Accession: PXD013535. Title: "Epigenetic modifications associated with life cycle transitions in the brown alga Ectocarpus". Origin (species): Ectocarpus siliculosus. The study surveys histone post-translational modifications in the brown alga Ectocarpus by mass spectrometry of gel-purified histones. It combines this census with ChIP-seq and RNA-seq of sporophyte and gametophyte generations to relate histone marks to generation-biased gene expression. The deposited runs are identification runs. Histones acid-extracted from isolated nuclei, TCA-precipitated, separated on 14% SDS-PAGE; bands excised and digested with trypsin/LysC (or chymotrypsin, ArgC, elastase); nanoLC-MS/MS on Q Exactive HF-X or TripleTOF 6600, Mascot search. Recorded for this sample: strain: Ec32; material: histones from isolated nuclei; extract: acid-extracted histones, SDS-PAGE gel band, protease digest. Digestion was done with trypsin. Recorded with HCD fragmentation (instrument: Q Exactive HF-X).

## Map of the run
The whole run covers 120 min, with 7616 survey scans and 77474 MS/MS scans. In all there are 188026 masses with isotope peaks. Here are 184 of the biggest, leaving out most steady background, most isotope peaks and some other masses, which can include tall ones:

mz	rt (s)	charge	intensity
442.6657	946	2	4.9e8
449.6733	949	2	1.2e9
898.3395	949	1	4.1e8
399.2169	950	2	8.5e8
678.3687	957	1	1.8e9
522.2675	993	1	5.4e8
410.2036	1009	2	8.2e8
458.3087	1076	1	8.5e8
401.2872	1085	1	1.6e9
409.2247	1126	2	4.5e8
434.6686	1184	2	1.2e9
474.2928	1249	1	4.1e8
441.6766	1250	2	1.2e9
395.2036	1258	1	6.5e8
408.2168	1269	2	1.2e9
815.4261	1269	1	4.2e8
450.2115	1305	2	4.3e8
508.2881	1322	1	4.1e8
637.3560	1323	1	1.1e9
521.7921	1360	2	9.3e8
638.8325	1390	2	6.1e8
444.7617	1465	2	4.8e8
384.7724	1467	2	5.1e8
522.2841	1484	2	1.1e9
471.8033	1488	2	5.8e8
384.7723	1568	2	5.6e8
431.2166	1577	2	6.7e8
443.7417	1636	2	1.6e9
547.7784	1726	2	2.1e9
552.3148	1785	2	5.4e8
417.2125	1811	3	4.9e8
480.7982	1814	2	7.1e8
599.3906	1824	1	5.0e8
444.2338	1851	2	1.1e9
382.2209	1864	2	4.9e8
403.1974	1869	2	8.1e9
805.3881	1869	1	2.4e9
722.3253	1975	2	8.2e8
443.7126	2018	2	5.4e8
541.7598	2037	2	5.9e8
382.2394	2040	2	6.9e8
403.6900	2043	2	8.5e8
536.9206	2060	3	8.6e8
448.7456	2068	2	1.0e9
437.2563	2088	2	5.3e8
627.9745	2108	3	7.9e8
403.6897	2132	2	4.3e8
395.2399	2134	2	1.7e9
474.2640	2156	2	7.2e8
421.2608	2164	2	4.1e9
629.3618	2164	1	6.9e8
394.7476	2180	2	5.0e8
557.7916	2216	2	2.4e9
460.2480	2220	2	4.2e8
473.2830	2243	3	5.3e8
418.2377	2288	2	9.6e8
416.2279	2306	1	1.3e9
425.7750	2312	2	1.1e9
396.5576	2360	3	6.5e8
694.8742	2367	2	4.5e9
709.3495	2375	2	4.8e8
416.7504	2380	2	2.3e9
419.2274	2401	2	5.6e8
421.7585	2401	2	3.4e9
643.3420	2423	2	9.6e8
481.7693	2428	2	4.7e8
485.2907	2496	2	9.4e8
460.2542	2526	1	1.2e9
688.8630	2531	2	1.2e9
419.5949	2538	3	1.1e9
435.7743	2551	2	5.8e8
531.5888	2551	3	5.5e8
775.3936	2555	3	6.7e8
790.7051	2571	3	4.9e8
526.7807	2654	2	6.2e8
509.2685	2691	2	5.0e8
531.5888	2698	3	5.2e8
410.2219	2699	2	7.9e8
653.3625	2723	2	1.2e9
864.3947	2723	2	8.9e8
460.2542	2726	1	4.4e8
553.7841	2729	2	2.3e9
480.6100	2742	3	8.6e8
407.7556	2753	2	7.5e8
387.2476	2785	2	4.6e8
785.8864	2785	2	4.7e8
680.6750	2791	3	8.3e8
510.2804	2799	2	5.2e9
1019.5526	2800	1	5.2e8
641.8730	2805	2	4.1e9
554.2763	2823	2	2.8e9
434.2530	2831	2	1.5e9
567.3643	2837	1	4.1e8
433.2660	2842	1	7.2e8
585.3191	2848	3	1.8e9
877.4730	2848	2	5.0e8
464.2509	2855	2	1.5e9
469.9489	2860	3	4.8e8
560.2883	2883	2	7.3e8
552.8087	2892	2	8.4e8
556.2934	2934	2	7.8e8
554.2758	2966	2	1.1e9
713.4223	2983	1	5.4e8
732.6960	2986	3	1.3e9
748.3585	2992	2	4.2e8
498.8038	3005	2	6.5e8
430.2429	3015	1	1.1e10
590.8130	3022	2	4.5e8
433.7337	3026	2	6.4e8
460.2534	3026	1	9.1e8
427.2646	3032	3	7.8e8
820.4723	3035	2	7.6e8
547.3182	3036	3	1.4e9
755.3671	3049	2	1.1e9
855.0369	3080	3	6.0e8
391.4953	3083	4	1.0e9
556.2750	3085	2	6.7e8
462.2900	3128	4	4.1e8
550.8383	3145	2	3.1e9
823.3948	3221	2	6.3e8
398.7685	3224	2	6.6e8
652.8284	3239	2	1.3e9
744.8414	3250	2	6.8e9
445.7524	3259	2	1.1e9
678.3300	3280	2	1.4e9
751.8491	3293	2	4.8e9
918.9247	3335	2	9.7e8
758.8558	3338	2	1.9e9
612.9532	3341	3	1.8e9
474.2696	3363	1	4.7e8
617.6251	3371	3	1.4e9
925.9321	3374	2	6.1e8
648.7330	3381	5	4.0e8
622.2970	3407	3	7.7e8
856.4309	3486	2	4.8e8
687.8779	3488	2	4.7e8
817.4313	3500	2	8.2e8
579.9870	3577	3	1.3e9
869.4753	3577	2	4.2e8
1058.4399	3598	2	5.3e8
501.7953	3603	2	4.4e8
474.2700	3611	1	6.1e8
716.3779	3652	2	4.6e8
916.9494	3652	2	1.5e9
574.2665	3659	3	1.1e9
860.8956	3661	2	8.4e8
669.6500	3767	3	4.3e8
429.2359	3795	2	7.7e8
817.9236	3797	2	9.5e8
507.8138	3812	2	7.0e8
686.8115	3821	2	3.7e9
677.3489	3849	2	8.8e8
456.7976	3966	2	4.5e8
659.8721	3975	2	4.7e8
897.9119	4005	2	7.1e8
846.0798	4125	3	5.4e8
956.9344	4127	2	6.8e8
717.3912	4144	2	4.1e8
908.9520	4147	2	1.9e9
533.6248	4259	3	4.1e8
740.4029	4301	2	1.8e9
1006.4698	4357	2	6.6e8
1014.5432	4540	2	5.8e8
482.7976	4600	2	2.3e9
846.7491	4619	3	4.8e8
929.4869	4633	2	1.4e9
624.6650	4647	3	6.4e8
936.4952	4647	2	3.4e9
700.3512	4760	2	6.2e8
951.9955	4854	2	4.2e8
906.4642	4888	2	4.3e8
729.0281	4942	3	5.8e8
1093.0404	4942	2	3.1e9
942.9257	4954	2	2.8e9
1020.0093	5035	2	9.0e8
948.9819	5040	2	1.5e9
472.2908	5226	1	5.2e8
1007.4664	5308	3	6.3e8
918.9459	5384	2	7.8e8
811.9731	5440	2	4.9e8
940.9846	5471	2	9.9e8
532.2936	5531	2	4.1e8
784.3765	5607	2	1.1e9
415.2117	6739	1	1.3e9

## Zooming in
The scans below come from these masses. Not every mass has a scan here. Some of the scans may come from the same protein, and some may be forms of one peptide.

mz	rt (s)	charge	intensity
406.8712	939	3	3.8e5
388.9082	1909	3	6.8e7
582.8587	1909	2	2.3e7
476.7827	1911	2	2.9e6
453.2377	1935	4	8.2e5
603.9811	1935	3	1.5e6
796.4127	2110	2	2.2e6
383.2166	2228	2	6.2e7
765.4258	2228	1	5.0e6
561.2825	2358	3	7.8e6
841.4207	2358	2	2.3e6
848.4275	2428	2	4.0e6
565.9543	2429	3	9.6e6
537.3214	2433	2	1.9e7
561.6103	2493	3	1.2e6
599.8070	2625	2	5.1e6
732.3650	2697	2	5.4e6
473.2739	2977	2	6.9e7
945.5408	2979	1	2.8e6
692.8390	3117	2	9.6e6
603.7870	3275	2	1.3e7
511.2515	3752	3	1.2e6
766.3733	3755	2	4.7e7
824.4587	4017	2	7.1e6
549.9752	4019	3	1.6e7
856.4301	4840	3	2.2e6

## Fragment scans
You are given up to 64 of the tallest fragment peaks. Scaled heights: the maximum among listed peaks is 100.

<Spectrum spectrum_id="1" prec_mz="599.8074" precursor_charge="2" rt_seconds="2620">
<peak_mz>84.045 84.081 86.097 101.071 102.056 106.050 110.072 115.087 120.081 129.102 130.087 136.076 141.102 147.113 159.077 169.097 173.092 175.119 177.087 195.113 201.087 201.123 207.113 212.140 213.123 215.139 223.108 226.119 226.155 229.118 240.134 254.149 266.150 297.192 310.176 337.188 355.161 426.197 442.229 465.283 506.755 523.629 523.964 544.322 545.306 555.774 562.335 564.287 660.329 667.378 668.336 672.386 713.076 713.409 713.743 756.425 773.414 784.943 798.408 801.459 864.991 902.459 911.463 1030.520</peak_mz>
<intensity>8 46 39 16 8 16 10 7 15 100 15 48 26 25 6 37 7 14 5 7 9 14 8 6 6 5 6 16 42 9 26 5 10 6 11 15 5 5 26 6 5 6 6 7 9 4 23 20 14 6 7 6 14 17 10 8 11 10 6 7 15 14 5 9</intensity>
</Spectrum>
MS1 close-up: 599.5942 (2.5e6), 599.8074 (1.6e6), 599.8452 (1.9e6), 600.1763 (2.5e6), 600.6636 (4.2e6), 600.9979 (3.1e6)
Possible identities:
* APQEIDAELGR, 0.99
Matched peaks: 86.097 = imm L/I | 169.097 = b2 | 141.102 = a2 | 564.287 = y10²⁺ | 101.071 = imm Q | 902.459 = y8 | 660.329 = y6 | 175.119 = y1 | 773.414 = y7 | 1030.520 = y9 | 545.306 = y5 | 102.056 = imm E | 84.045 = imm E-H2O | 426.197 = b4 | 355.161 = int(PQE) | 506.755 = y9-H2O²⁺ | 555.774 = y10-NH3²⁺

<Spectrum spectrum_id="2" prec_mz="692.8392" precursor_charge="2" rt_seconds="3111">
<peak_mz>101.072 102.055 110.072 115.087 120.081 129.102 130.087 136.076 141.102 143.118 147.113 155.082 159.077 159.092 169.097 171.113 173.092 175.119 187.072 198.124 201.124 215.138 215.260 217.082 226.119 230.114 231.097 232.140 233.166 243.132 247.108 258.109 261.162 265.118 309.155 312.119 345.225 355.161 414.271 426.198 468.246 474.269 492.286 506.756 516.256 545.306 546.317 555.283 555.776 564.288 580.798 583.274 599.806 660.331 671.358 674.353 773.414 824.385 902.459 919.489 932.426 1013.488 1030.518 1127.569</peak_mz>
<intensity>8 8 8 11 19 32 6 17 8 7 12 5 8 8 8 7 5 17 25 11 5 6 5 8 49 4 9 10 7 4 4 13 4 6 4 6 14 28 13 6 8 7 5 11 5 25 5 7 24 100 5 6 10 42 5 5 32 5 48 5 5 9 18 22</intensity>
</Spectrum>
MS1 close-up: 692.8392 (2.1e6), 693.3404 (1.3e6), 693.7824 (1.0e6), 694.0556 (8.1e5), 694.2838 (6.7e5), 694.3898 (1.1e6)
Relative to scan 1, this peptide measures about 186.06 Da heavier. Shared peaks include that scan's y1, y5, y6, y7, y8, y9 and y10²⁺. Moved by the same mass: that scan's b2 to 355.161 (b4 here).
Possible identities:
* ADAPQEIDAELGR, 0.99
Matched peaks: 564.288 = y10²⁺ | 226.119 = int(PQ) | 902.459 = y8 | 660.331 = y6 | 773.414 = y7 | 355.161 = b4 | 187.072 = b2 | 545.306 = y5 | 555.776 = y10-NH3²⁺ | 1127.569 = y10 | 1030.518 = y9 | 175.119 = y1 | 345.225 = y3 | 258.109 = b3 | 506.756 = y9-H2O²⁺ | 198.124 = int(PQ-CO) | 232.140 = y2 | 599.806 = y11²⁺ | 1013.488 = y9-NH3 | 102.055 = imm E | 101.072 = imm Q | 159.077 = a2 | 468.246 = int(PQEI) | 141.102 = int(AP-CO) | 169.097 = int(AP) | 474.269 = y4 | 555.283 = y10-H2O²⁺ | 143.118 = int(LG-CO) | 171.113 = int(LG) | 426.198 = int(APQE) | 583.274 = int(PQEID) | 230.114 = a3

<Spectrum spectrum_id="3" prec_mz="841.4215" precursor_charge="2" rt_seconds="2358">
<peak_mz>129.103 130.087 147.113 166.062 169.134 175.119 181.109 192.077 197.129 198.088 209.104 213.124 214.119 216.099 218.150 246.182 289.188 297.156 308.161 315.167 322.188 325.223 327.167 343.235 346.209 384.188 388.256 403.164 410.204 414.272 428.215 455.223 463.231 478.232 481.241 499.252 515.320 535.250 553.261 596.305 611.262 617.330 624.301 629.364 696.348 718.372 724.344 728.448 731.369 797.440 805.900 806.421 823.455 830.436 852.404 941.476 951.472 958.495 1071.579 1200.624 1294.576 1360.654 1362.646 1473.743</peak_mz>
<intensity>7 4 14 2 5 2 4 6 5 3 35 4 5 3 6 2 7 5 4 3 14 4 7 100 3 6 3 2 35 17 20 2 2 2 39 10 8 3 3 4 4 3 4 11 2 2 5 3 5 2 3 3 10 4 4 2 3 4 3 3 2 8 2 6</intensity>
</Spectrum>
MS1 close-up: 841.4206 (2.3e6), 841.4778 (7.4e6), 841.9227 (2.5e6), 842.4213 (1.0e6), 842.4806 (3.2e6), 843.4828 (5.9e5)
Possible identities:
* AHIC[Carbamidomethyl]EIQVNGGDVAAK, 0.99
Matched peaks: 209.104 = b2 | 322.188 = b3 | 147.113 = y1 | 1360.654 = y13 | 129.103 = y1-H2O | 289.188 = y3 | 218.150 = y2 | 1473.743 = y14 | 731.369 = y8 | 724.344 = b6 | 611.262 = b5 | 181.109 = a2 | 958.495 = y10 | 830.436 = y9 | 852.404 = b7 | 130.087 = y1-NH3 | 805.900 = y15²⁺ | 388.256 = y4 | 951.472 = b8 | 1071.579 = y11 | 553.261 = b10-NH3²⁺ | 1200.624 = y12 | 617.330 = y7 | 941.476 = y10-NH3 | 403.164 = int(IC[Carbamidomethyl]E) | 1294.576 = b12 | 696.348 = a6

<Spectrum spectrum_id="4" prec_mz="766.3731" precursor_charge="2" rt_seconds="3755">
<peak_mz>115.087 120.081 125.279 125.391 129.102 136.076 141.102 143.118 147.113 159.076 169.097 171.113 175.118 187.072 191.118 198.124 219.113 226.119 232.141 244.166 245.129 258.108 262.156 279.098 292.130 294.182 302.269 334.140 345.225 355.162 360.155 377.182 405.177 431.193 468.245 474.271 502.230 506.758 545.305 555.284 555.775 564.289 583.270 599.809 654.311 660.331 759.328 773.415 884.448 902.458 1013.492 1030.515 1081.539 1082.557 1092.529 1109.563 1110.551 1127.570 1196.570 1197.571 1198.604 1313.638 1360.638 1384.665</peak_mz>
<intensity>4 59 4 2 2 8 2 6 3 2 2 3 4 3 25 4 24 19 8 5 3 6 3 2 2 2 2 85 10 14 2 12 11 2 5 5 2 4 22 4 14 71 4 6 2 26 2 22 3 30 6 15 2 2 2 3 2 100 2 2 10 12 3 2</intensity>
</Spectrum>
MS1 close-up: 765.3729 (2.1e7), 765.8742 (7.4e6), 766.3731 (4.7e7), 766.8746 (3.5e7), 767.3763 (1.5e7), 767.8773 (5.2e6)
Relative to scan 2, the neutral mass is about 147.07 Da heavier. The peaks in common include scan 2's y5, y6, y7, y8, y9, y10, y10²⁺ and y11²⁺. Moved by the same mass: that scan's b2 to 334.140 (b3 here), b3 to 405.177 (b4 here), b4 to 502.230 (b5 here).
Possible identities:
* FADAPQEIDAELGR, 0.99
Matched peaks: 1127.570 = y10 | 334.140 = b3 | 564.289 = y10²⁺ | 120.081 = imm F | 902.458 = y8 | 660.331 = y6 | 191.118 = a2 | 219.113 = b2 | 773.415 = y7 | 545.305 = y5 | 226.119 = int(PQ) | 1030.515 = y9 | 355.162 = int(PQE) | 555.775 = y10-NH3²⁺ | 1313.638 = y12 | 377.182 = a4 | 405.177 = b4 | 345.225 = y3 | 1198.604 = y11 | 232.141 = y2 | 258.108 = int(QE) | 599.809 = y11²⁺ | 143.118 = int(LG-CO) | 1013.492 = y9-NH3 | 468.245 = int(PQEI) | 474.271 = y4 | 583.270 = int(PQEID) | 506.758 = y9-H2O²⁺ | 175.118 = y1 | 198.124 = int(PQ-CO) | 555.284 = y10-H2O²⁺ | 187.072 = int(AD) | 171.113 = int(LG) | 884.448 = y8-H2O | 1109.563 = y10-H2O | 1384.665 = y13 | 1110.551 = y10-NH3 | 502.230 = b5 | 159.076 = int(AD-CO) | 141.102 = int(AP-CO) | 169.097 = int(AP) | 759.328 = b7 | 654.311 = int(PQEIDA)

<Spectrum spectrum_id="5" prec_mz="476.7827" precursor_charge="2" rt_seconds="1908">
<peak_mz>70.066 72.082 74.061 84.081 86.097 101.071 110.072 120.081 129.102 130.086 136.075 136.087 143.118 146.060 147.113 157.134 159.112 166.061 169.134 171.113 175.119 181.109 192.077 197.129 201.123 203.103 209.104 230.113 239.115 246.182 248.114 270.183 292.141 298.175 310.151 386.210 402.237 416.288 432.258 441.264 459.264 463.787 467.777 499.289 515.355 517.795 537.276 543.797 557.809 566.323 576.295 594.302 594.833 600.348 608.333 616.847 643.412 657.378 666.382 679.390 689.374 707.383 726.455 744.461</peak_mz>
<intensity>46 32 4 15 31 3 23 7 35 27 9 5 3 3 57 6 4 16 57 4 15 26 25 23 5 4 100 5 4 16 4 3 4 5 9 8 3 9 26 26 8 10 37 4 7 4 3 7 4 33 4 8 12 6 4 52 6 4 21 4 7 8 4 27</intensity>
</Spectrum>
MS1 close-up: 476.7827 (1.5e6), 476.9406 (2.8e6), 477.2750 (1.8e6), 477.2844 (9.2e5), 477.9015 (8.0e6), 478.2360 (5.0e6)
Possible identities:
* AHTQVGLVK, 0.99
Matched peaks: 209.104 = b2 | 147.113 = y1 | 467.777 = precursor-H2O²⁺ | 129.102 = y1-H2O | 72.082 = imm V | 86.097 = imm L/I | 744.461 = y7 | 130.086 = y1-NH3 | 432.258 = y8-H2O²⁺ | 441.264 = y8²⁺ | 181.109 = a2 | 110.072 = imm H | 246.182 = y2 | 84.081 = imm K-NH3 | 310.151 = b3 | 416.288 = y4 | 594.302 = b6 | 707.383 = b7 | 689.374 = b7-H2O | 515.355 = y5 | 643.412 = y6 | 230.113 = int(TQ) | 292.141 = b3-H2O | 239.115 = int(HT) | 171.113 = int(GL) | 726.455 = y7-H2O | 679.390 = a7 | 74.061 = imm T | 537.276 = b5 | 270.183 = int(VGL) | 143.118 = int(GL-CO) | 101.071 = imm Q

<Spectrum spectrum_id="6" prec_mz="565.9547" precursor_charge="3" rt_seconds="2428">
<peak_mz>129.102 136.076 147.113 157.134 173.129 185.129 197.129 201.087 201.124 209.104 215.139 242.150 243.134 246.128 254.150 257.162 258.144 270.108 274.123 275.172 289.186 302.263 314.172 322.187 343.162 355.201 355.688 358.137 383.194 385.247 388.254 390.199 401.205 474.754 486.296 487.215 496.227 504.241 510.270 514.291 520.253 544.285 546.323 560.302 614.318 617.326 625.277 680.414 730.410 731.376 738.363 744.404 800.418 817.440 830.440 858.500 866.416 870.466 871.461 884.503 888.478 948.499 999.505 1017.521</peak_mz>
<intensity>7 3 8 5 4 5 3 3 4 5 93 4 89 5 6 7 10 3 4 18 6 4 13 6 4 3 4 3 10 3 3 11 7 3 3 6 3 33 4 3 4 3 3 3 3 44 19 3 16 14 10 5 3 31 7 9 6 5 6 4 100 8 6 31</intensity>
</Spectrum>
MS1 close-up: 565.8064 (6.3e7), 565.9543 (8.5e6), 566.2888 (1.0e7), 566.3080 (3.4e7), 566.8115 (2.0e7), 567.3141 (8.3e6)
Compared with scan 3, the neutral mass is about 14.01 Da heavier. Recurring here: that scan's b2, b3, y1, y3, y4, y7, y8 and y9. Moved by the same mass: scan 3's b5 to 625.277, b6 to 738.363, b7 to 866.416.
Possible identities:
* AHIC[Propionamide]EIQVNGGDVAAK, 0.90
Matched peaks: 617.326 = y7 | 625.277 = b5 | 731.376 = y8 | 738.363 = b6 | 147.113 = y1 | 830.440 = y9 | 129.102 = y1-H2O | 322.187 = b3 | 289.186 = y3 | 866.416 = b7 | 209.104 = b2 | 201.124 = y2-NH3 | 560.302 = y6 | 388.254 = y4 | 496.227 = b4

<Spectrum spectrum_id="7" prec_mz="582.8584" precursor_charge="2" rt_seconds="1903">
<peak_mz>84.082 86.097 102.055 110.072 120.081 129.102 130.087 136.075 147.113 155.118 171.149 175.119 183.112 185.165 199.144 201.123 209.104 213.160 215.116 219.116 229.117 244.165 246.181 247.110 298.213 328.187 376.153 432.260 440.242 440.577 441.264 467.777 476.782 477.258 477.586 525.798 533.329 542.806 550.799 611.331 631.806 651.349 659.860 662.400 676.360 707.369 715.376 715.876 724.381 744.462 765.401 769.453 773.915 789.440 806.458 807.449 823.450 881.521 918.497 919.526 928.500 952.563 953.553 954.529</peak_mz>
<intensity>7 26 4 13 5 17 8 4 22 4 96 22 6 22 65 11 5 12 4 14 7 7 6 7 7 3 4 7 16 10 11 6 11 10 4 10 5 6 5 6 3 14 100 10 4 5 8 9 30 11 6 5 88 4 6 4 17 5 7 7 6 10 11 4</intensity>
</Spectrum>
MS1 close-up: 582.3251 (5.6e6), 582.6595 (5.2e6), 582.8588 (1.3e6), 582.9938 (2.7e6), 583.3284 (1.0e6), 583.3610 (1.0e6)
Relative to scan 5, this peptide measures about 212.15 Da heavier. The two peak together, so the shorter may have broken off the longer in the ion source. Recurring here: that scan's y1, y2, y7 and y8²⁺. Shifted by that mass: that scan's b6 to 806.458 (b8 here).
Possible identities:
* VIAHTQVGLVK, 0.99
Matched peaks: 86.097 = imm L/I | 185.165 = a2 | 147.113 = y1 | 129.102 = y1-H2O | 110.072 = imm H | 213.160 = b2 | 476.782 = y9²⁺ | 441.264 = y8²⁺ | 744.462 = y7 | 952.563 = y9 | 130.087 = y1-NH3 | 432.260 = y8-H2O²⁺ | 84.082 = imm K-NH3 | 467.777 = y9-H2O²⁺ | 806.458 = b8 | 246.181 = y2 | 881.521 = y8 | 533.329 = y10²⁺
Probable co-eluting peptide: VVVEPHRHEGVFIAR [z=3] - 175.119 = y1 | 199.144 = b2 | 298.213 = b3 | 662.400 = y6 | 928.500 = y8 | 954.529 = b8

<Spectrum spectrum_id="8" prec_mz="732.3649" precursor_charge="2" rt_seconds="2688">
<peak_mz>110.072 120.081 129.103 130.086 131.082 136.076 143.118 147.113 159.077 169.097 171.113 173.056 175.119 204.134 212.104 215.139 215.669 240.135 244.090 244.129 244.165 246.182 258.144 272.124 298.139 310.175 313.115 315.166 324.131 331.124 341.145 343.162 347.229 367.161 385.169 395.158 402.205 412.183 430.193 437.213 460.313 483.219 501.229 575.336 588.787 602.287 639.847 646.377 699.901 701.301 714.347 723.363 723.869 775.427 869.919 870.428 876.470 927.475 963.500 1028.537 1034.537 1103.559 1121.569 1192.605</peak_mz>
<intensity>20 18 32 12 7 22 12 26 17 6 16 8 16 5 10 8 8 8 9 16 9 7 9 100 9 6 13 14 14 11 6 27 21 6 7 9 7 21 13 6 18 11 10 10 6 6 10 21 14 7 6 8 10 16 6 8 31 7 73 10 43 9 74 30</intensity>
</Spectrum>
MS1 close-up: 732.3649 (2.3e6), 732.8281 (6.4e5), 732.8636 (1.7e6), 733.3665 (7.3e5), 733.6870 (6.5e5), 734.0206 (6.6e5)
Possible identities:
* GDVASASTEADLTVK, 0.99
Matched peaks: 272.124 = b3 | 1121.569 = y11 | 963.500 = y9 | 1034.537 = y10 | 129.103 = y1-H2O | 876.470 = y8 | 1192.605 = y12 | 343.162 = b4 | 147.113 = y1 | 646.377 = y6 | 347.229 = y3 | 412.183 = b5-H2O | 460.313 = y4 | 159.077 = int(AS) | 775.427 = y7 | 244.129 = a3 | 171.113 = int(VA) | 315.166 = a4 | 430.193 = b5 | 130.086 = y1-NH3 | 143.118 = int(VA-CO) | 483.219 = b6-H2O | 723.869 = precursor-H2O²⁺ isotope | 575.336 = y5 | 501.229 = b6 | 1103.559 = y11-H2O | 258.144 = int(VAS) | 723.363 = precursor-H2O²⁺ | 173.056 = b2 | 240.135 = int(VAS-H2O) | 215.139 = int(LT) | 246.182 = y2 | 131.082 = int(AS-CO)

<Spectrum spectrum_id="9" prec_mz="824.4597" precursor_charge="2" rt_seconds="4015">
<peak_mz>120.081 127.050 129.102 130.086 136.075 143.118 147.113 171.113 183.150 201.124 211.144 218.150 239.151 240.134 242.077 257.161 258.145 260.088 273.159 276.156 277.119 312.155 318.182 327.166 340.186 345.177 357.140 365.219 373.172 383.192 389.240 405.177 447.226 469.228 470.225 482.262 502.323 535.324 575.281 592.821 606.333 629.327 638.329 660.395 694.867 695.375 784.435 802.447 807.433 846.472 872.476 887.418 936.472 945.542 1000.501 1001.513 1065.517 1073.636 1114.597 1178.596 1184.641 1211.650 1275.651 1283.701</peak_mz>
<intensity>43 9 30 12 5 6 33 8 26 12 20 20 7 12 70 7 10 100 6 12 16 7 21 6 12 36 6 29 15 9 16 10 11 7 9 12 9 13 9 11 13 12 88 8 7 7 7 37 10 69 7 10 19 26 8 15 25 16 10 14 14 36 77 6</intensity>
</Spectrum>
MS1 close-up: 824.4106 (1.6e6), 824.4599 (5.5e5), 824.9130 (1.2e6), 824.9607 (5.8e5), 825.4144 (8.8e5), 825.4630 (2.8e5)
Possible identities:
* GLFEQKVPVDAVFAK, 0.99
Matched peaks: 846.472 = y8 | 120.081 = imm F | 802.447 = b7 | 147.113 = y1 | 129.102 = y1-H2O | 365.219 = y3 | 945.542 = y9 | 318.182 = b3 | 218.150 = y2 | 1073.636 = y10 | 1184.641 = b11 | 535.324 = y5 | 130.086 = y1-NH3 | 201.124 = y2-NH3 | 482.262 = int(PVDAV) | 629.327 = int(PVDAVF) | 447.226 = b4 | 592.821 = b11²⁺ | 405.177 = int(FEQ) | 383.192 = int(PVDA) | 575.281 = b5 | 171.113 = b2 | 784.435 = b7-H2O | 312.155 = int(PVD) | 143.118 = a2 | 1283.701 = b12
Probable co-eluting peptide: GSDLPLEEM[Oxidation]SALLEK [z=2] - 260.088 = b3 | 276.156 = y2 | 373.172 = b4 | 389.240 = y3 | 470.225 = b5 | 502.323 = y4 | 660.395 = y6 | 807.433 = y7 | 936.472 = y8 | 1065.517 = y9 | 1178.596 = y10 | 1275.651 = y11

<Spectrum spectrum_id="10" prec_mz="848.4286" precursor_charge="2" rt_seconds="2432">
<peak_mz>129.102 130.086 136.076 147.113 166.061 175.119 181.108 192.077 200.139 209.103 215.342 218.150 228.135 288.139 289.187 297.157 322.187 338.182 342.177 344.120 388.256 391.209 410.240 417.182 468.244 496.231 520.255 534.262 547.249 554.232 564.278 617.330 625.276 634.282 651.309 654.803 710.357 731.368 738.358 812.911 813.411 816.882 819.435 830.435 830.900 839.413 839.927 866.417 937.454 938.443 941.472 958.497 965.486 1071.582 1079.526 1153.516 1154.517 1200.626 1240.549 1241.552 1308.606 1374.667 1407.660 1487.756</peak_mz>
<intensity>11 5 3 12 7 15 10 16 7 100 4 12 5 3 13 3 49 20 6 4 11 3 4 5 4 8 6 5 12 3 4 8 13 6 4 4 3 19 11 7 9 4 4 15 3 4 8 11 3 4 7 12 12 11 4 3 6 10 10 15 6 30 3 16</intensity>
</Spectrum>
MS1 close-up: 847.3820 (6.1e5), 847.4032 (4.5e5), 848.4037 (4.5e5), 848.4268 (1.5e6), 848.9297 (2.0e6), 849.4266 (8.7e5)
Same neutral mass as scan 6, in a different charge state and at about the same time. Shared peaks include scan 6's b6, b7, y1, y3, y4, y7, y8 and y9.
Possible identities:
* AHIC[Propionamide]EIQVNGGDVAAK, 0.90
Matched peaks: 209.103 = b2 | 322.187 = b3 | 1374.667 = y13 | 731.368 = y8 | 1487.756 = y14 | 830.435 = y9 | 625.276 = b5 | 289.187 = y3 | 965.486 = b8 | 958.497 = y10 | 218.150 = y2 | 147.113 = y1 | 866.417 = b7 | 738.358 = b6 | 1071.582 = y11 | 388.256 = y4 | 129.102 = y1-H2O | 181.108 = a2 | 1200.626 = y12 | 813.411 = y9-NH3 | 617.330 = y7 | 496.231 = b4 | 812.911 = y15²⁺ | 941.472 = y10-NH3 | 200.139 = y2-H2O | 1308.606 = b12 | 342.177 = int(QVN) | 228.135 = int(QV) | 417.182 = int(IC[Propionamide]E) | 130.086 = y1-NH3 | 344.120 = int(NGGD) | 839.413 = precursor-H2O²⁺ | 654.803 = b12²⁺ | 1079.526 = b9 | 288.139 = int(IC[Propionamide]) | 1407.660 = b13

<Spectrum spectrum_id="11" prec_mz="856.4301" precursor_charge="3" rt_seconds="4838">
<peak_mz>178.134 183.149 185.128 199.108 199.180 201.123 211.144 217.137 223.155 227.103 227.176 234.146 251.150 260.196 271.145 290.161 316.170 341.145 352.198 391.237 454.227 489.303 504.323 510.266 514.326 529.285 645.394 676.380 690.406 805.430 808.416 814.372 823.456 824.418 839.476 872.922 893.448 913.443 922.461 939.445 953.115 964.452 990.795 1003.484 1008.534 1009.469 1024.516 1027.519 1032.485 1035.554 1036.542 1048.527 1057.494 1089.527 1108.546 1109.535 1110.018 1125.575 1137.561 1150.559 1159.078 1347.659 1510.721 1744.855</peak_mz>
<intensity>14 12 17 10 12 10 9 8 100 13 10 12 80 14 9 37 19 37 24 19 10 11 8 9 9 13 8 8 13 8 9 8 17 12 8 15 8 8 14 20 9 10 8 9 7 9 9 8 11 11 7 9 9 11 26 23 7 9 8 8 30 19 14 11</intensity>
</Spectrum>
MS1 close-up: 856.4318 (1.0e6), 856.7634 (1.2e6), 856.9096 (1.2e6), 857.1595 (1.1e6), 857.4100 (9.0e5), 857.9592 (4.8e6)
Possible identities:
* HITPLGGFPHYGEINEDWLMLK, 0.99
Matched peaks: 223.155 = a2 | 251.150 = b2 | 1159.078 = y20²⁺ | 1108.546 = y19²⁺ | 352.198 = b3 | 939.445 = b17²⁺ | 391.237 = y3 | 1347.659 = y11 | 823.456 = b8 | 872.922 = y14²⁺ | 1510.721 = y12 | 260.196 = y2 | 690.406 = y5 | 529.285 = b10²⁺ | 183.149 = int(PL-CO) | 1744.855 = y14 | 1032.485 = b18²⁺ | 199.108 = int(TP) | 211.144 = int(PL) | 1003.484 = y17²⁺ | 1048.527 = y8 | 808.416 = b15-H2O²⁺ | 504.323 = y4 | 805.430 = y6 | 1150.559 = y20-NH3²⁺ | 676.380 = b7

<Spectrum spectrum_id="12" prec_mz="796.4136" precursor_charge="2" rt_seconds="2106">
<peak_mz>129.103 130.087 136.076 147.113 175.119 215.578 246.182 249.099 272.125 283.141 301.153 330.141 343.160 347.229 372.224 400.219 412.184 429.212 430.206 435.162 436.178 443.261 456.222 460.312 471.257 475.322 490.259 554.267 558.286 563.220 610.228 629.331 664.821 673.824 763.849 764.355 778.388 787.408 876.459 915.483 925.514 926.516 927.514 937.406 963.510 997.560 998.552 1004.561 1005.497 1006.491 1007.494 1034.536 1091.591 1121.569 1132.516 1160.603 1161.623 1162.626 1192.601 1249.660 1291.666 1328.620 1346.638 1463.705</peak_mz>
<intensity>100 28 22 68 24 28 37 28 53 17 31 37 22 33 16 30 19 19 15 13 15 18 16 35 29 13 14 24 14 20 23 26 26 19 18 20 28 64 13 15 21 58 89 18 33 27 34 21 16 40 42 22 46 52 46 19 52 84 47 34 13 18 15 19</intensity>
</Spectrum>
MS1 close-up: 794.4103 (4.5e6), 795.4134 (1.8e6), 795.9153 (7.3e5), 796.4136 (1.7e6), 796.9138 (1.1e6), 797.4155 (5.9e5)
Compared with scan 8, this peptide measures about 128.10 Da heavier. Shared peaks include scan 8's y2, y3, y4, y8, y9, y10, y11 and y12. Moved by the same mass: scan 8's b2 to 301.153 (b3 here), b3 to 400.219 (b4 here), b4 to 471.257 (b5 here), b5 to 558.286 (b6 here), b6 to 629.331 (b7 here).
Possible identities:
* KGDVASASTEADLTVK, 0.99
Matched peaks: 129.103 = y1-H2O | 147.113 = y1 | 787.408 = precursor-H2O²⁺ | 272.125 = int(GDV) | 1121.569 = y11 | 1192.601 = y12 | 1132.516 = b12 | 246.182 = y2 | 460.312 = y4 | 963.510 = y9 | 347.229 = y3 | 301.153 = b3 | 400.219 = b4 | 471.257 = b5 | 130.087 = y1-NH3 | 629.331 = b7 | 664.821 = b14-H2O²⁺ | 1034.536 = y10 | 343.160 = int(GDVA) | 1463.705 = y15 | 673.824 = b14²⁺ | 1328.620 = b14-H2O | 443.261 = a5 | 283.141 = b3-H2O | 372.224 = a4 | 1346.638 = b14 | 558.286 = b6 | 876.459 = y8 | 1291.666 = y13

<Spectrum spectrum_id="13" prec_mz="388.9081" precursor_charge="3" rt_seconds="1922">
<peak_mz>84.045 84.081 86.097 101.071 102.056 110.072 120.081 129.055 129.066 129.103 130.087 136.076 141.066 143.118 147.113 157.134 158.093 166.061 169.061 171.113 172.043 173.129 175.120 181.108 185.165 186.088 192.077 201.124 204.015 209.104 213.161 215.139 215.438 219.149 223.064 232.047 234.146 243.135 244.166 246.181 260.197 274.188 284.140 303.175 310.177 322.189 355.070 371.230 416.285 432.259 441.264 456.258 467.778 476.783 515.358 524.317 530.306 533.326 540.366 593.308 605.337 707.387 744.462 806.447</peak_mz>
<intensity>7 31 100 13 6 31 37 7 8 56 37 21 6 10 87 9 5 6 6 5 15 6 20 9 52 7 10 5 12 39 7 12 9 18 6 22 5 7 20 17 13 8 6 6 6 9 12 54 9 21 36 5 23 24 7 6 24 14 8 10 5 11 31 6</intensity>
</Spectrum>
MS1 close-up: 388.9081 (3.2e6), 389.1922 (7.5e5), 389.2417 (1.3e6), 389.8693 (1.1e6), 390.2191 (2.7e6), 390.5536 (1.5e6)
The same neutral mass as scan 7, in a different charge state and at about the same time. Shared peaks include that scan's b2, b8, y1, y2, y7, y8²⁺, y9²⁺ and y10²⁺.
Possible identities:
* VIAHTQVGLVK, 0.99
Matched peaks: 86.097 = imm L/I | 147.113 = y1 | 129.103 = y1-H2O | 185.165 = a2 | 209.104 = int(AH) | 130.087 = y1-NH3 | 441.264 = y8²⁺ | 84.081 = imm K-NH3 | 744.462 = y7 | 110.072 = imm H | 476.783 = y9²⁺ | 467.778 = y9-H2O²⁺ | 432.259 = y8-H2O²⁺ | 246.181 = y2 | 533.326 = y10²⁺ | 101.071 = imm Q | 143.118 = int(GL-CO) | 181.108 = int(AH-CO) | 416.285 = y4 | 322.189 = int(IAH) | 213.161 = b2 | 84.045 = imm Q-NH3 | 515.358 = y5 | 524.317 = y10-H2O²⁺ | 806.447 = b8 | 171.113 = int(GL)

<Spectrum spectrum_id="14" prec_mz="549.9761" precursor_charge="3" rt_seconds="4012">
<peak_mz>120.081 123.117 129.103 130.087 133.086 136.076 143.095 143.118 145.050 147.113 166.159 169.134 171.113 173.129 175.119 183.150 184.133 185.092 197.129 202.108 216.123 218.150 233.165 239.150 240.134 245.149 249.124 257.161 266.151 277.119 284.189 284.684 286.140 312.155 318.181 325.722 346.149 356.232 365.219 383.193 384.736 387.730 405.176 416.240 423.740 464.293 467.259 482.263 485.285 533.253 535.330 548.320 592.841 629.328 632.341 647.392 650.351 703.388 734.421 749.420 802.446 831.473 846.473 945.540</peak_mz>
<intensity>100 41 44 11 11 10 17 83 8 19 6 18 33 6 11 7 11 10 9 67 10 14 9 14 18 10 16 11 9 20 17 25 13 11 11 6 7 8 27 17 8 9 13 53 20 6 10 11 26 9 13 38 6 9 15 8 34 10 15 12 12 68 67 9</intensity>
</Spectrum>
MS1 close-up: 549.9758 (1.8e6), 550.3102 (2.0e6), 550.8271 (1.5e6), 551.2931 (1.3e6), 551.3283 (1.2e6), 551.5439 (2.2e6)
The same neutral mass as scan 9, in a different charge state and at about the same time. Recurring here: scan 9's b3, b7, y1, y2, y3, y5, y8 and y9.
Possible identities:
* GLFEQKVPVDAVFAK, 0.99
Matched peaks: 120.081 = imm F | 143.118 = a2 | 846.473 = y8 | 129.103 = y1-H2O | 650.351 = y6 | 171.113 = b2 | 365.219 = y3 | 423.740 = y8²⁺ | 147.113 = y1 | 383.193 = int(PVDA) | 632.341 = y6-H2O | 218.150 = y2 | 286.140 = int(VDA) | 535.330 = y5 | 405.176 = int(FEQ) | 802.446 = b7 | 749.420 = y7 | 130.087 = y1-NH3 | 312.155 = int(PVD) | 482.263 = int(PVDAV) | 318.181 = b3 | 945.540 = y9 | 629.328 = int(PVDAVF) | 356.232 = int(QKV) | 592.841 = y11-NH3²⁺

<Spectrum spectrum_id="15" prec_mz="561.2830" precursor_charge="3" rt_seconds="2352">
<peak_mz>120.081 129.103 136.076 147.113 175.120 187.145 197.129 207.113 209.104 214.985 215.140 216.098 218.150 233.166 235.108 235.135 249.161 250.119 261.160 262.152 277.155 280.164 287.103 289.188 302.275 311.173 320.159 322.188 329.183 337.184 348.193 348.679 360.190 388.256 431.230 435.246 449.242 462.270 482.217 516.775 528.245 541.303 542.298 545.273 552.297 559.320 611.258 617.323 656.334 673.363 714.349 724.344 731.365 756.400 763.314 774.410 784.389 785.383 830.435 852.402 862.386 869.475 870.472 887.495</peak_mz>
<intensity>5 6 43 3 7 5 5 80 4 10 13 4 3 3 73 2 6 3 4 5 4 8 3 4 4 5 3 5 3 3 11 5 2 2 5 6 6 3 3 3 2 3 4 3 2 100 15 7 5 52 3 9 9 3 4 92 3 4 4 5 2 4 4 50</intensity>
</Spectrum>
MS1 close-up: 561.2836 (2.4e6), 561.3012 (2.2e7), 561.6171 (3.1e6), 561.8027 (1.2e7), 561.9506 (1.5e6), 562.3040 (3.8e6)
The same neutral mass as scan 3, in a different charge state and at about the same time. The peaks in common include scan 3's b7, y1, y2, y3, y4, y7, y8 and y9.
Possible identities:
* AHIC[Carbamidomethyl]EIQVNGGDVAAK, 0.90
Matched peaks: 611.258 = b5 | 731.365 = y8 | 724.344 = b6 | 617.323 = y7 | 129.103 = y1-H2O | 852.402 = b7 | 322.188 = b3 | 209.104 = b2 | 830.435 = y9 | 542.298 = y6-H2O | 289.188 = y3 | 714.349 = y8-NH3 | 147.113 = y1 | 218.150 = y2 | 482.217 = b4 | 388.256 = y4
Probable co-eluting peptide: AYLTNPTVSR [z=2] - 175.120 = y1 | 235.108 = b2 | 262.152 = y2 | 348.193 = b3 | 449.242 = b4 | 462.270 = y4 | 559.320 = y5 | 673.363 = y6 | 774.410 = y7 | 887.495 = y8

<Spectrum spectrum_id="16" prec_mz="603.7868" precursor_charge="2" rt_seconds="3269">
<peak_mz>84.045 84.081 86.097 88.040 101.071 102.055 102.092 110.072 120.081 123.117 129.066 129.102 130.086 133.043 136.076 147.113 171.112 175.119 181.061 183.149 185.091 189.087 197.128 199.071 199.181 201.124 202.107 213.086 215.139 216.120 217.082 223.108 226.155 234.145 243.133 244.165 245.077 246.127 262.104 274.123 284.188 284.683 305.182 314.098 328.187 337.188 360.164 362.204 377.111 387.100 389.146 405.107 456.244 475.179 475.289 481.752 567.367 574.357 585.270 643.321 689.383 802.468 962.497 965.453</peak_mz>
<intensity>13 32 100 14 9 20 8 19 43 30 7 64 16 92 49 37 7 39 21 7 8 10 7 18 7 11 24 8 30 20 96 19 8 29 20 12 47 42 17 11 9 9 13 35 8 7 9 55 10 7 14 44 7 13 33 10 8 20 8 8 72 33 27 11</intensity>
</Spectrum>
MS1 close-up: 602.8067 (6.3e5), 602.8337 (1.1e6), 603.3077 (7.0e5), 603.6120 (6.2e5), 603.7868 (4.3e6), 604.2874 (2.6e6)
Possible identities:
* DEC[Carbamidomethyl]IDVLGASK, 0.99
Matched peaks: 86.097 = imm L/I | 217.082 = a2 | 133.043 = imm C(cam) | 689.383 = y7 | 129.102 = y1-H2O | 362.204 = y4 | 245.077 = b2 | 405.107 = b3 | 246.127 = int(C[Carbamidomethyl]I-CO) | 147.113 = y1 | 802.468 = y8 | 475.289 = y5 | 84.081 = imm K-NH3 | 234.145 = y2 | 962.497 = y9 | 102.055 = imm E | 574.357 = y6 | 130.086 = y1-NH3 | 389.146 = int(C[Carbamidomethyl]ID) | 88.040 = a1 | 84.045 = imm E-H2O | 305.182 = y3 | 274.123 = int(C[Carbamidomethyl]I) | 481.752 = y9²⁺ | 377.111 = a3 | 101.071 = int(GA-CO) | 328.187 = int(IDV) | 171.112 = int(LG) | 129.066 = int(GA) | 387.100 = b3-H2O

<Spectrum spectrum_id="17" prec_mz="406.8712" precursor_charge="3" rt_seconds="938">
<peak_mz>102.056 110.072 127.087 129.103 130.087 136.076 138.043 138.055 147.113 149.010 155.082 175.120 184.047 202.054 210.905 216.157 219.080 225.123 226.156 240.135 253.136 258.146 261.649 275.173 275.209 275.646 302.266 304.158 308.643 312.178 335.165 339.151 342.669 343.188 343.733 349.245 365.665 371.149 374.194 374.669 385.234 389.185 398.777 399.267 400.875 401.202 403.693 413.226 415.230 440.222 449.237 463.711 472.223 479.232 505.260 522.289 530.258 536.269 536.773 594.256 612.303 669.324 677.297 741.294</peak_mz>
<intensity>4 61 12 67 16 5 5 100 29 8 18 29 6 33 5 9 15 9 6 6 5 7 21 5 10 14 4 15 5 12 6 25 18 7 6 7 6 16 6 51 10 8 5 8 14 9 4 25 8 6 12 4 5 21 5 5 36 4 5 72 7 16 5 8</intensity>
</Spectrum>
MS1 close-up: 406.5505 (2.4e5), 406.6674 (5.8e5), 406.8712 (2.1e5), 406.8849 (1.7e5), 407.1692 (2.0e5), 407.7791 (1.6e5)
Possible identities:
* RAGQHGYHHR, 0.99
Matched peaks: 110.072 = imm H | 175.120 = y1 | 413.226 = b4 | 669.324 = y5 | 304.158 = b6²⁺ | 275.646 = b5²⁺ | 312.178 = y2 | 449.237 = y3 | 385.234 = a4 | 401.202 = precursor-NH3³⁺ | 225.123 = y3²⁺ | 612.303 = y4 | 335.165 = y5²⁺ | 136.076 = imm Y | 403.693 = y6²⁺

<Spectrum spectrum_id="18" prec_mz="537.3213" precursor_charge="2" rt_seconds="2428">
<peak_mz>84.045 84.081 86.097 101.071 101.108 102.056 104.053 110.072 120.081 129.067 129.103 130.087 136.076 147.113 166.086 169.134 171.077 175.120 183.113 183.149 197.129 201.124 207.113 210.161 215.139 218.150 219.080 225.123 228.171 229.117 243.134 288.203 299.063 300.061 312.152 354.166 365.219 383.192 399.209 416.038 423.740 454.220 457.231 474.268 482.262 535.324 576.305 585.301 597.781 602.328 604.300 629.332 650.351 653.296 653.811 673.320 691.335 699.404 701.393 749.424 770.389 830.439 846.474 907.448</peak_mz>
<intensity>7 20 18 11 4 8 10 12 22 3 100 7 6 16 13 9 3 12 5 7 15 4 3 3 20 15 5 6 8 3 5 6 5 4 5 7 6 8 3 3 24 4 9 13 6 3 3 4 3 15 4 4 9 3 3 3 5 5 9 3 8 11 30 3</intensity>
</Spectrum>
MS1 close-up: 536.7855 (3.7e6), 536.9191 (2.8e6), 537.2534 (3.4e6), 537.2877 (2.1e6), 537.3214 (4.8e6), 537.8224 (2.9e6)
Relative to scan 9, this peptide measures about 574.28 Da lighter. Recurring here: scan 9's y1, y2, y3, y5 and y8. Moved by the same mass: that scan's b7 to 228.171 (b2 here).
Possible identities:
* KVPVDAVFAK, 0.99
Matched peaks: 129.103 = y1-H2O | 846.474 = y8 | 423.740 = y8²⁺ | 120.081 = imm F | 84.081 = imm K-NH3 | 147.113 = y1 | 218.150 = y2 | 650.351 = y6 | 383.192 = int(PVDA) | 228.171 = b2 | 130.087 = y1-NH3 | 365.219 = y3 | 482.262 = int(PVDAV) | 201.124 = y2-NH3 | 101.108 = a1 | 629.332 = int(PVDAVF) | 749.424 = y7 | 210.161 = b2-H2O | 535.324 = y5

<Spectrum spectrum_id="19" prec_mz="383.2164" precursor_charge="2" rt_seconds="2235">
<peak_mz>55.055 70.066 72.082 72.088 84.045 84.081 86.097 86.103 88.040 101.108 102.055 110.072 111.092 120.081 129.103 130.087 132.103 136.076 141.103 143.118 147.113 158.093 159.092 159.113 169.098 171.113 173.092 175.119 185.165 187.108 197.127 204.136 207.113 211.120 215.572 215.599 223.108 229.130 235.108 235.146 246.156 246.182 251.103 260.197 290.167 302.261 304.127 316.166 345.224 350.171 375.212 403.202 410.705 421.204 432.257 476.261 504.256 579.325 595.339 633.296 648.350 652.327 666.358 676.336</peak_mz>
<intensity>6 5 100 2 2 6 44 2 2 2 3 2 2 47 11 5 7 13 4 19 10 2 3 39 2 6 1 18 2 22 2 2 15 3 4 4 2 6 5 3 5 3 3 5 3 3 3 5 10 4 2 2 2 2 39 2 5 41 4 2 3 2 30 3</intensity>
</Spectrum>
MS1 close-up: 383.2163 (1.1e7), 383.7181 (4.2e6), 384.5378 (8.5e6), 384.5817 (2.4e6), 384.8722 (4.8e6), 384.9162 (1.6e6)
Possible identities:
* VSFSVAR, 0.99
Matched peaks: 72.082 = imm V | 120.081 = imm F | 579.325 = y5 | 159.113 = a2 | 432.257 = y4 | 666.358 = y6 | 187.108 = b2 | 143.118 = int(VA-CO) | 175.119 = y1 | 207.113 = int(SF-CO) | 345.224 = y3 | 171.113 = int(VA) | 229.130 = y2-NH3 | 316.166 = b3-H2O | 235.108 = int(SF) | 246.156 = y2 | 290.167 = y5²⁺ | 648.350 = y6-H2O | 158.093 = y1-NH3 | 169.098 = b2-H2O | 421.204 = b4 | 403.202 = b4-H2O

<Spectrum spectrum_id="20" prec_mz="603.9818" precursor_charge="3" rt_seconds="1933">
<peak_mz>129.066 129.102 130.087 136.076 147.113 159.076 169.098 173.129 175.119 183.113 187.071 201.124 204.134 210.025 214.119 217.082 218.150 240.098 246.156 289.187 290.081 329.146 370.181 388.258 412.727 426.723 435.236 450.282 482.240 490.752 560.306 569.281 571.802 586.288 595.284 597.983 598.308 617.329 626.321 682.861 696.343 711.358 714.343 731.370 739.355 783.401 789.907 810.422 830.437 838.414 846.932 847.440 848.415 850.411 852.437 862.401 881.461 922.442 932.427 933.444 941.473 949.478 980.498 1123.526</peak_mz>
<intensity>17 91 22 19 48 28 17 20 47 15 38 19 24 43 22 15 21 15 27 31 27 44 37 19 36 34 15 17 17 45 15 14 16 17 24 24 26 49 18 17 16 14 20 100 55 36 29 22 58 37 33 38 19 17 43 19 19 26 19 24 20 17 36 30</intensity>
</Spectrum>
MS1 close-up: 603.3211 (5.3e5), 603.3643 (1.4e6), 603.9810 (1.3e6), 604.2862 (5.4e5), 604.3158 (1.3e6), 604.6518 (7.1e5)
Relative to scan 3, this peptide measures about 128.10 Da heavier. Shared peaks include that scan's y1, y2, y3, y4, y7, y8 and y9. Shifted by that mass: that scan's b3 to 450.282 (b4 here), b5 to 739.355 (b6 here), b6 to 852.437 (b7 here), b7 to 980.498 (b8 here).
Possible identities:
* KAHIC[Carbamidomethyl]EIQVNGGDVAAK, 0.99
Matched peaks: 731.370 = y8 | 129.102 = y1-H2O | 830.437 = y9 | 739.355 = b6 | 617.329 = y7 | 147.113 = y1 | 490.752 = b8²⁺ | 329.146 = int(GGDV) | 852.437 = b7 | 370.181 = b6²⁺ | 980.498 = b8 | 426.723 = b7²⁺ | 289.187 = y3 | 290.081 = int(C[Carbamidomethyl]E) | 598.308 = precursor-NH3³⁺ | 597.983 = precursor-H2O³⁺ | 214.119 = int(VN) | 130.087 = y1-NH3 | 218.150 = y2 | 941.473 = y10-NH3 | 714.343 = y8-NH3 | 201.124 = y2-NH3 | 388.258 = y4 | 450.282 = b4 | 482.240 = b8-NH3²⁺ | 183.113 = b2-NH3 | 560.306 = y6 | 711.358 = a6

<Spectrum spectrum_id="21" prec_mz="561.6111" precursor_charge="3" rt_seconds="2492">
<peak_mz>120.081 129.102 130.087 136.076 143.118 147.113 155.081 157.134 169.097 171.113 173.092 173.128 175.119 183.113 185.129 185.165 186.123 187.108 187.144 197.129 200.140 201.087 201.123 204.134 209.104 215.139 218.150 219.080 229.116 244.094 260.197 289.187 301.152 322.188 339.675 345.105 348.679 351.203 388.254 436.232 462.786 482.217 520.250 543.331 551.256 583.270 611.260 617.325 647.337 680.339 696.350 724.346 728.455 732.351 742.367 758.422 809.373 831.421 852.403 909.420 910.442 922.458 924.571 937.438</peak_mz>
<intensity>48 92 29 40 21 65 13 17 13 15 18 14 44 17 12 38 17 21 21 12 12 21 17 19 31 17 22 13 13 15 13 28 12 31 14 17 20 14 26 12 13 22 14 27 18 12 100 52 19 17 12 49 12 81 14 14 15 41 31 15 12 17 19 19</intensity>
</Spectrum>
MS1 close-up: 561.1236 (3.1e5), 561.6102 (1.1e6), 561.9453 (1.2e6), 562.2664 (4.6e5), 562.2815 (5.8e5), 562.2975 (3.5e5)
Compared with scan 3, this peptide measures about 0.98 Da heavier. The peaks in common include that scan's b5, b6, b7, y1, y2, y3, y4 and y7. Shifted by that mass: scan 3's y8 to 732.351, y9 to 831.421.
Possible identities:
* AHIC[Carbamidomethyl]EIQVN[Deamidated]GGDVAAK, 0.99
Matched peaks: 611.260 = b5 | 129.102 = y1-H2O | 732.351 = y8 | 147.113 = y1 | 617.325 = y7 | 724.346 = b6 | 831.421 = y9 | 209.104 = b2 | 852.403 = b7 | 322.188 = b3 | 130.087 = y1-NH3 | 289.187 = y3 | 388.254 = y4 | 218.150 = y2 | 482.217 = b4 | 201.123 = y2-NH3 | 345.105 = int(N[Deamidated]GGD) | 200.140 = y2-H2O | 696.350 = a6 | 583.270 = a5

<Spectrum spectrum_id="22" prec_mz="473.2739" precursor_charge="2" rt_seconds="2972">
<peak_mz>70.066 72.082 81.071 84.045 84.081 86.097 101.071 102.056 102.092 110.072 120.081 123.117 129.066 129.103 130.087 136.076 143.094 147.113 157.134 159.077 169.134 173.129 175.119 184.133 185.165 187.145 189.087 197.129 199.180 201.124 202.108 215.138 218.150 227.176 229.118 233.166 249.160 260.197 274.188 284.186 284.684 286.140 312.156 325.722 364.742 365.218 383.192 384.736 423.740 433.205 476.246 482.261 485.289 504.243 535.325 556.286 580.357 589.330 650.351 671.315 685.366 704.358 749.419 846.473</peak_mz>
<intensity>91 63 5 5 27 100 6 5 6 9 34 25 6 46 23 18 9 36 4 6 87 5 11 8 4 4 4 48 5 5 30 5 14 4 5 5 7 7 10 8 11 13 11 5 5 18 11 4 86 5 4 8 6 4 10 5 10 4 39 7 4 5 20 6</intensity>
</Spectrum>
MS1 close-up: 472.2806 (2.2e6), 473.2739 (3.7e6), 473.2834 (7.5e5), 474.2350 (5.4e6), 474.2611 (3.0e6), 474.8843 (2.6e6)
Compared with scan 18, this peptide measures about 128.09 Da lighter. Shared peaks include that scan's y1, y2, y3, y5, y6, y7, y8 and y8²⁺.
Possible identities:
* VPVDAVFAK, 0.99
Matched peaks: 70.066 = imm P | 169.134 = a2 | 423.740 = y8²⁺ | 72.082 = imm V | 197.129 = b2 | 129.103 = y1-H2O | 650.351 = y6 | 147.113 = y1 | 120.081 = imm F | 84.081 = imm K-NH3 | 130.087 = y1-NH3 | 749.419 = y7 | 365.218 = y3 | 218.150 = y2 | 286.140 = int(VDA) | 312.156 = int(PVD) | 383.192 = int(PVDA) | 535.325 = y5 | 482.261 = b5 | 846.473 = y8 | 433.205 = int(DAVF) | 201.124 = y2-NH3

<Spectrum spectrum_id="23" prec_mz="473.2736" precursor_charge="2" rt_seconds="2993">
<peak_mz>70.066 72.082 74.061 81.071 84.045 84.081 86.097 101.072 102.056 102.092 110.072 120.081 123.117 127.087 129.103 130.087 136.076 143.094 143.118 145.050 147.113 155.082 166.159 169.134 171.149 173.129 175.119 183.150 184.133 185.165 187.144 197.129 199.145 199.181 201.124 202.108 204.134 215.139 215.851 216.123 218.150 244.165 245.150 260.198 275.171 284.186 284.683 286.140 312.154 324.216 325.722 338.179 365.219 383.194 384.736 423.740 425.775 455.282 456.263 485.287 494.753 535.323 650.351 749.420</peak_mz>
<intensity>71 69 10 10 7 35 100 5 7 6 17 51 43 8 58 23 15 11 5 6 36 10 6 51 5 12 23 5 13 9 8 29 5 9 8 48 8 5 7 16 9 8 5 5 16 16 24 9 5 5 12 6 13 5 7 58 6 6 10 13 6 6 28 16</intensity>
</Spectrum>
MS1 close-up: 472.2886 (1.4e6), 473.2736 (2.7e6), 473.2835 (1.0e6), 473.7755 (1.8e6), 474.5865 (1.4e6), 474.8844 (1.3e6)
Same precursor as scan 22 and at about the same time. The peaks in common include that scan's b2, y1, y2, y3, y5, y6, y7 and y8²⁺.
Possible identities:
* VPVDAVFAK, 0.99
Matched peaks: 70.066 = imm P | 72.082 = imm V | 129.103 = y1-H2O | 423.740 = y8²⁺ | 120.081 = imm F | 169.134 = a2 | 147.113 = y1 | 84.081 = imm K-NH3 | 197.129 = b2 | 650.351 = y6 | 130.087 = y1-NH3 | 749.420 = y7 | 365.219 = y3 | 286.140 = int(VDA) | 218.150 = y2 | 201.124 = y2-NH3 | 535.323 = y5 | 383.194 = int(PVDA) | 312.154 = int(PVD)

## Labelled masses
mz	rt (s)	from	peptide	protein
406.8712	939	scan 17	RAGQHGYHHR	Ribosomal protein L3 (D7FHR5)
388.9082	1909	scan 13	VIAHTQVGLVK	Ribosomal protein L3 (D7FHR5)
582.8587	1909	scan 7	VIAHTQVGLVK	Ribosomal protein L3 (D7FHR5)
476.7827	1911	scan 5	AHTQVGLVK	Ribosomal protein L3 (D7FHR5)
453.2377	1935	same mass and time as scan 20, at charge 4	KAHIC[Carbamidomethyl]EIQVNGGDVAAK	Ribosomal protein L3 (D7FHR5)
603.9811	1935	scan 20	KAHIC[Carbamidomethyl]EIQVNGGDVAAK	Ribosomal protein L3 (D7FHR5)
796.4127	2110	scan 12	KGDVASASTEADLTVK	Ribosomal protein L3 (D7FHR5)
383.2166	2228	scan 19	VSFSVAR	Ribosomal protein L3 (D7FHR5)
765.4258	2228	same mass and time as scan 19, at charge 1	VSFSVAR	Ribosomal protein L3 (D7FHR5)
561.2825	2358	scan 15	AHIC[Carbamidomethyl]EIQVNGGDVAAK	Ribosomal protein L3 (D7FHR5)
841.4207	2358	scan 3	AHIC[Carbamidomethyl]EIQVNGGDVAAK	Ribosomal protein L3 (D7FHR5)
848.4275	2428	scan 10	AHIC[Propionamide]EIQVNGGDVAAK	Ribosomal protein L3 (D7FHR5)
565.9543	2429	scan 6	AHIC[Propionamide]EIQVNGGDVAAK	Ribosomal protein L3 (D7FHR5)
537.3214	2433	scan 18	KVPVDAVFAK	Ribosomal protein L3 (D7FHR5)
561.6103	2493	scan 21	AHIC[Carbamidomethyl]EIQVN[Deamidated]GGDVAAK	Ribosomal protein L3 (D7FHR5)
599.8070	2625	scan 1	APQEIDAELGR	Ribosomal protein L3 (D7FHR5)
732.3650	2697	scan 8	GDVASASTEADLTVK	Ribosomal protein L3 (D7FHR5)
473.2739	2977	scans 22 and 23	VPVDAVFAK	Ribosomal protein L3 (D7FHR5)
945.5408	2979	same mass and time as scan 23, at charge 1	VPVDAVFAK	Ribosomal protein L3 (D7FHR5)
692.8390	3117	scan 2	ADAPQEIDAELGR	Ribosomal protein L3 (D7FHR5)
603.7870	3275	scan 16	DEC[Carbamidomethyl]IDVLGASK	Ribosomal protein L3 (D7FHR5)
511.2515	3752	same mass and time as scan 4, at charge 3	FADAPQEIDAELGR	Ribosomal protein L3 (D7FHR5)
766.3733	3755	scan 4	FADAPQEIDAELGR	Ribosomal protein L3 (D7FHR5)
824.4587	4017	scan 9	GLFEQKVPVDAVFAK	Ribosomal protein L3 (D7FHR5)
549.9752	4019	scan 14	GLFEQKVPVDAVFAK	Ribosomal protein L3 (D7FHR5)
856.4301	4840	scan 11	HITPLGGFPHYGEINEDWLMLK	Ribosomal protein L3 (D7FHR5)

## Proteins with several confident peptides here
- Scans 1, 2, 3, 4, 5, 6, 7, 8, 9, 10, 11, 12, 13, 14, 15, 16, 17, 18, 19, 20, 21, 22 and 23: 16 peptides of Ribosomal protein L3 (Esi_0110_0046, D7FHR5). These scans cover residues 170-183, 193-203, 208-224, 230-255, 293-308 and 321-358 of its 423 residues.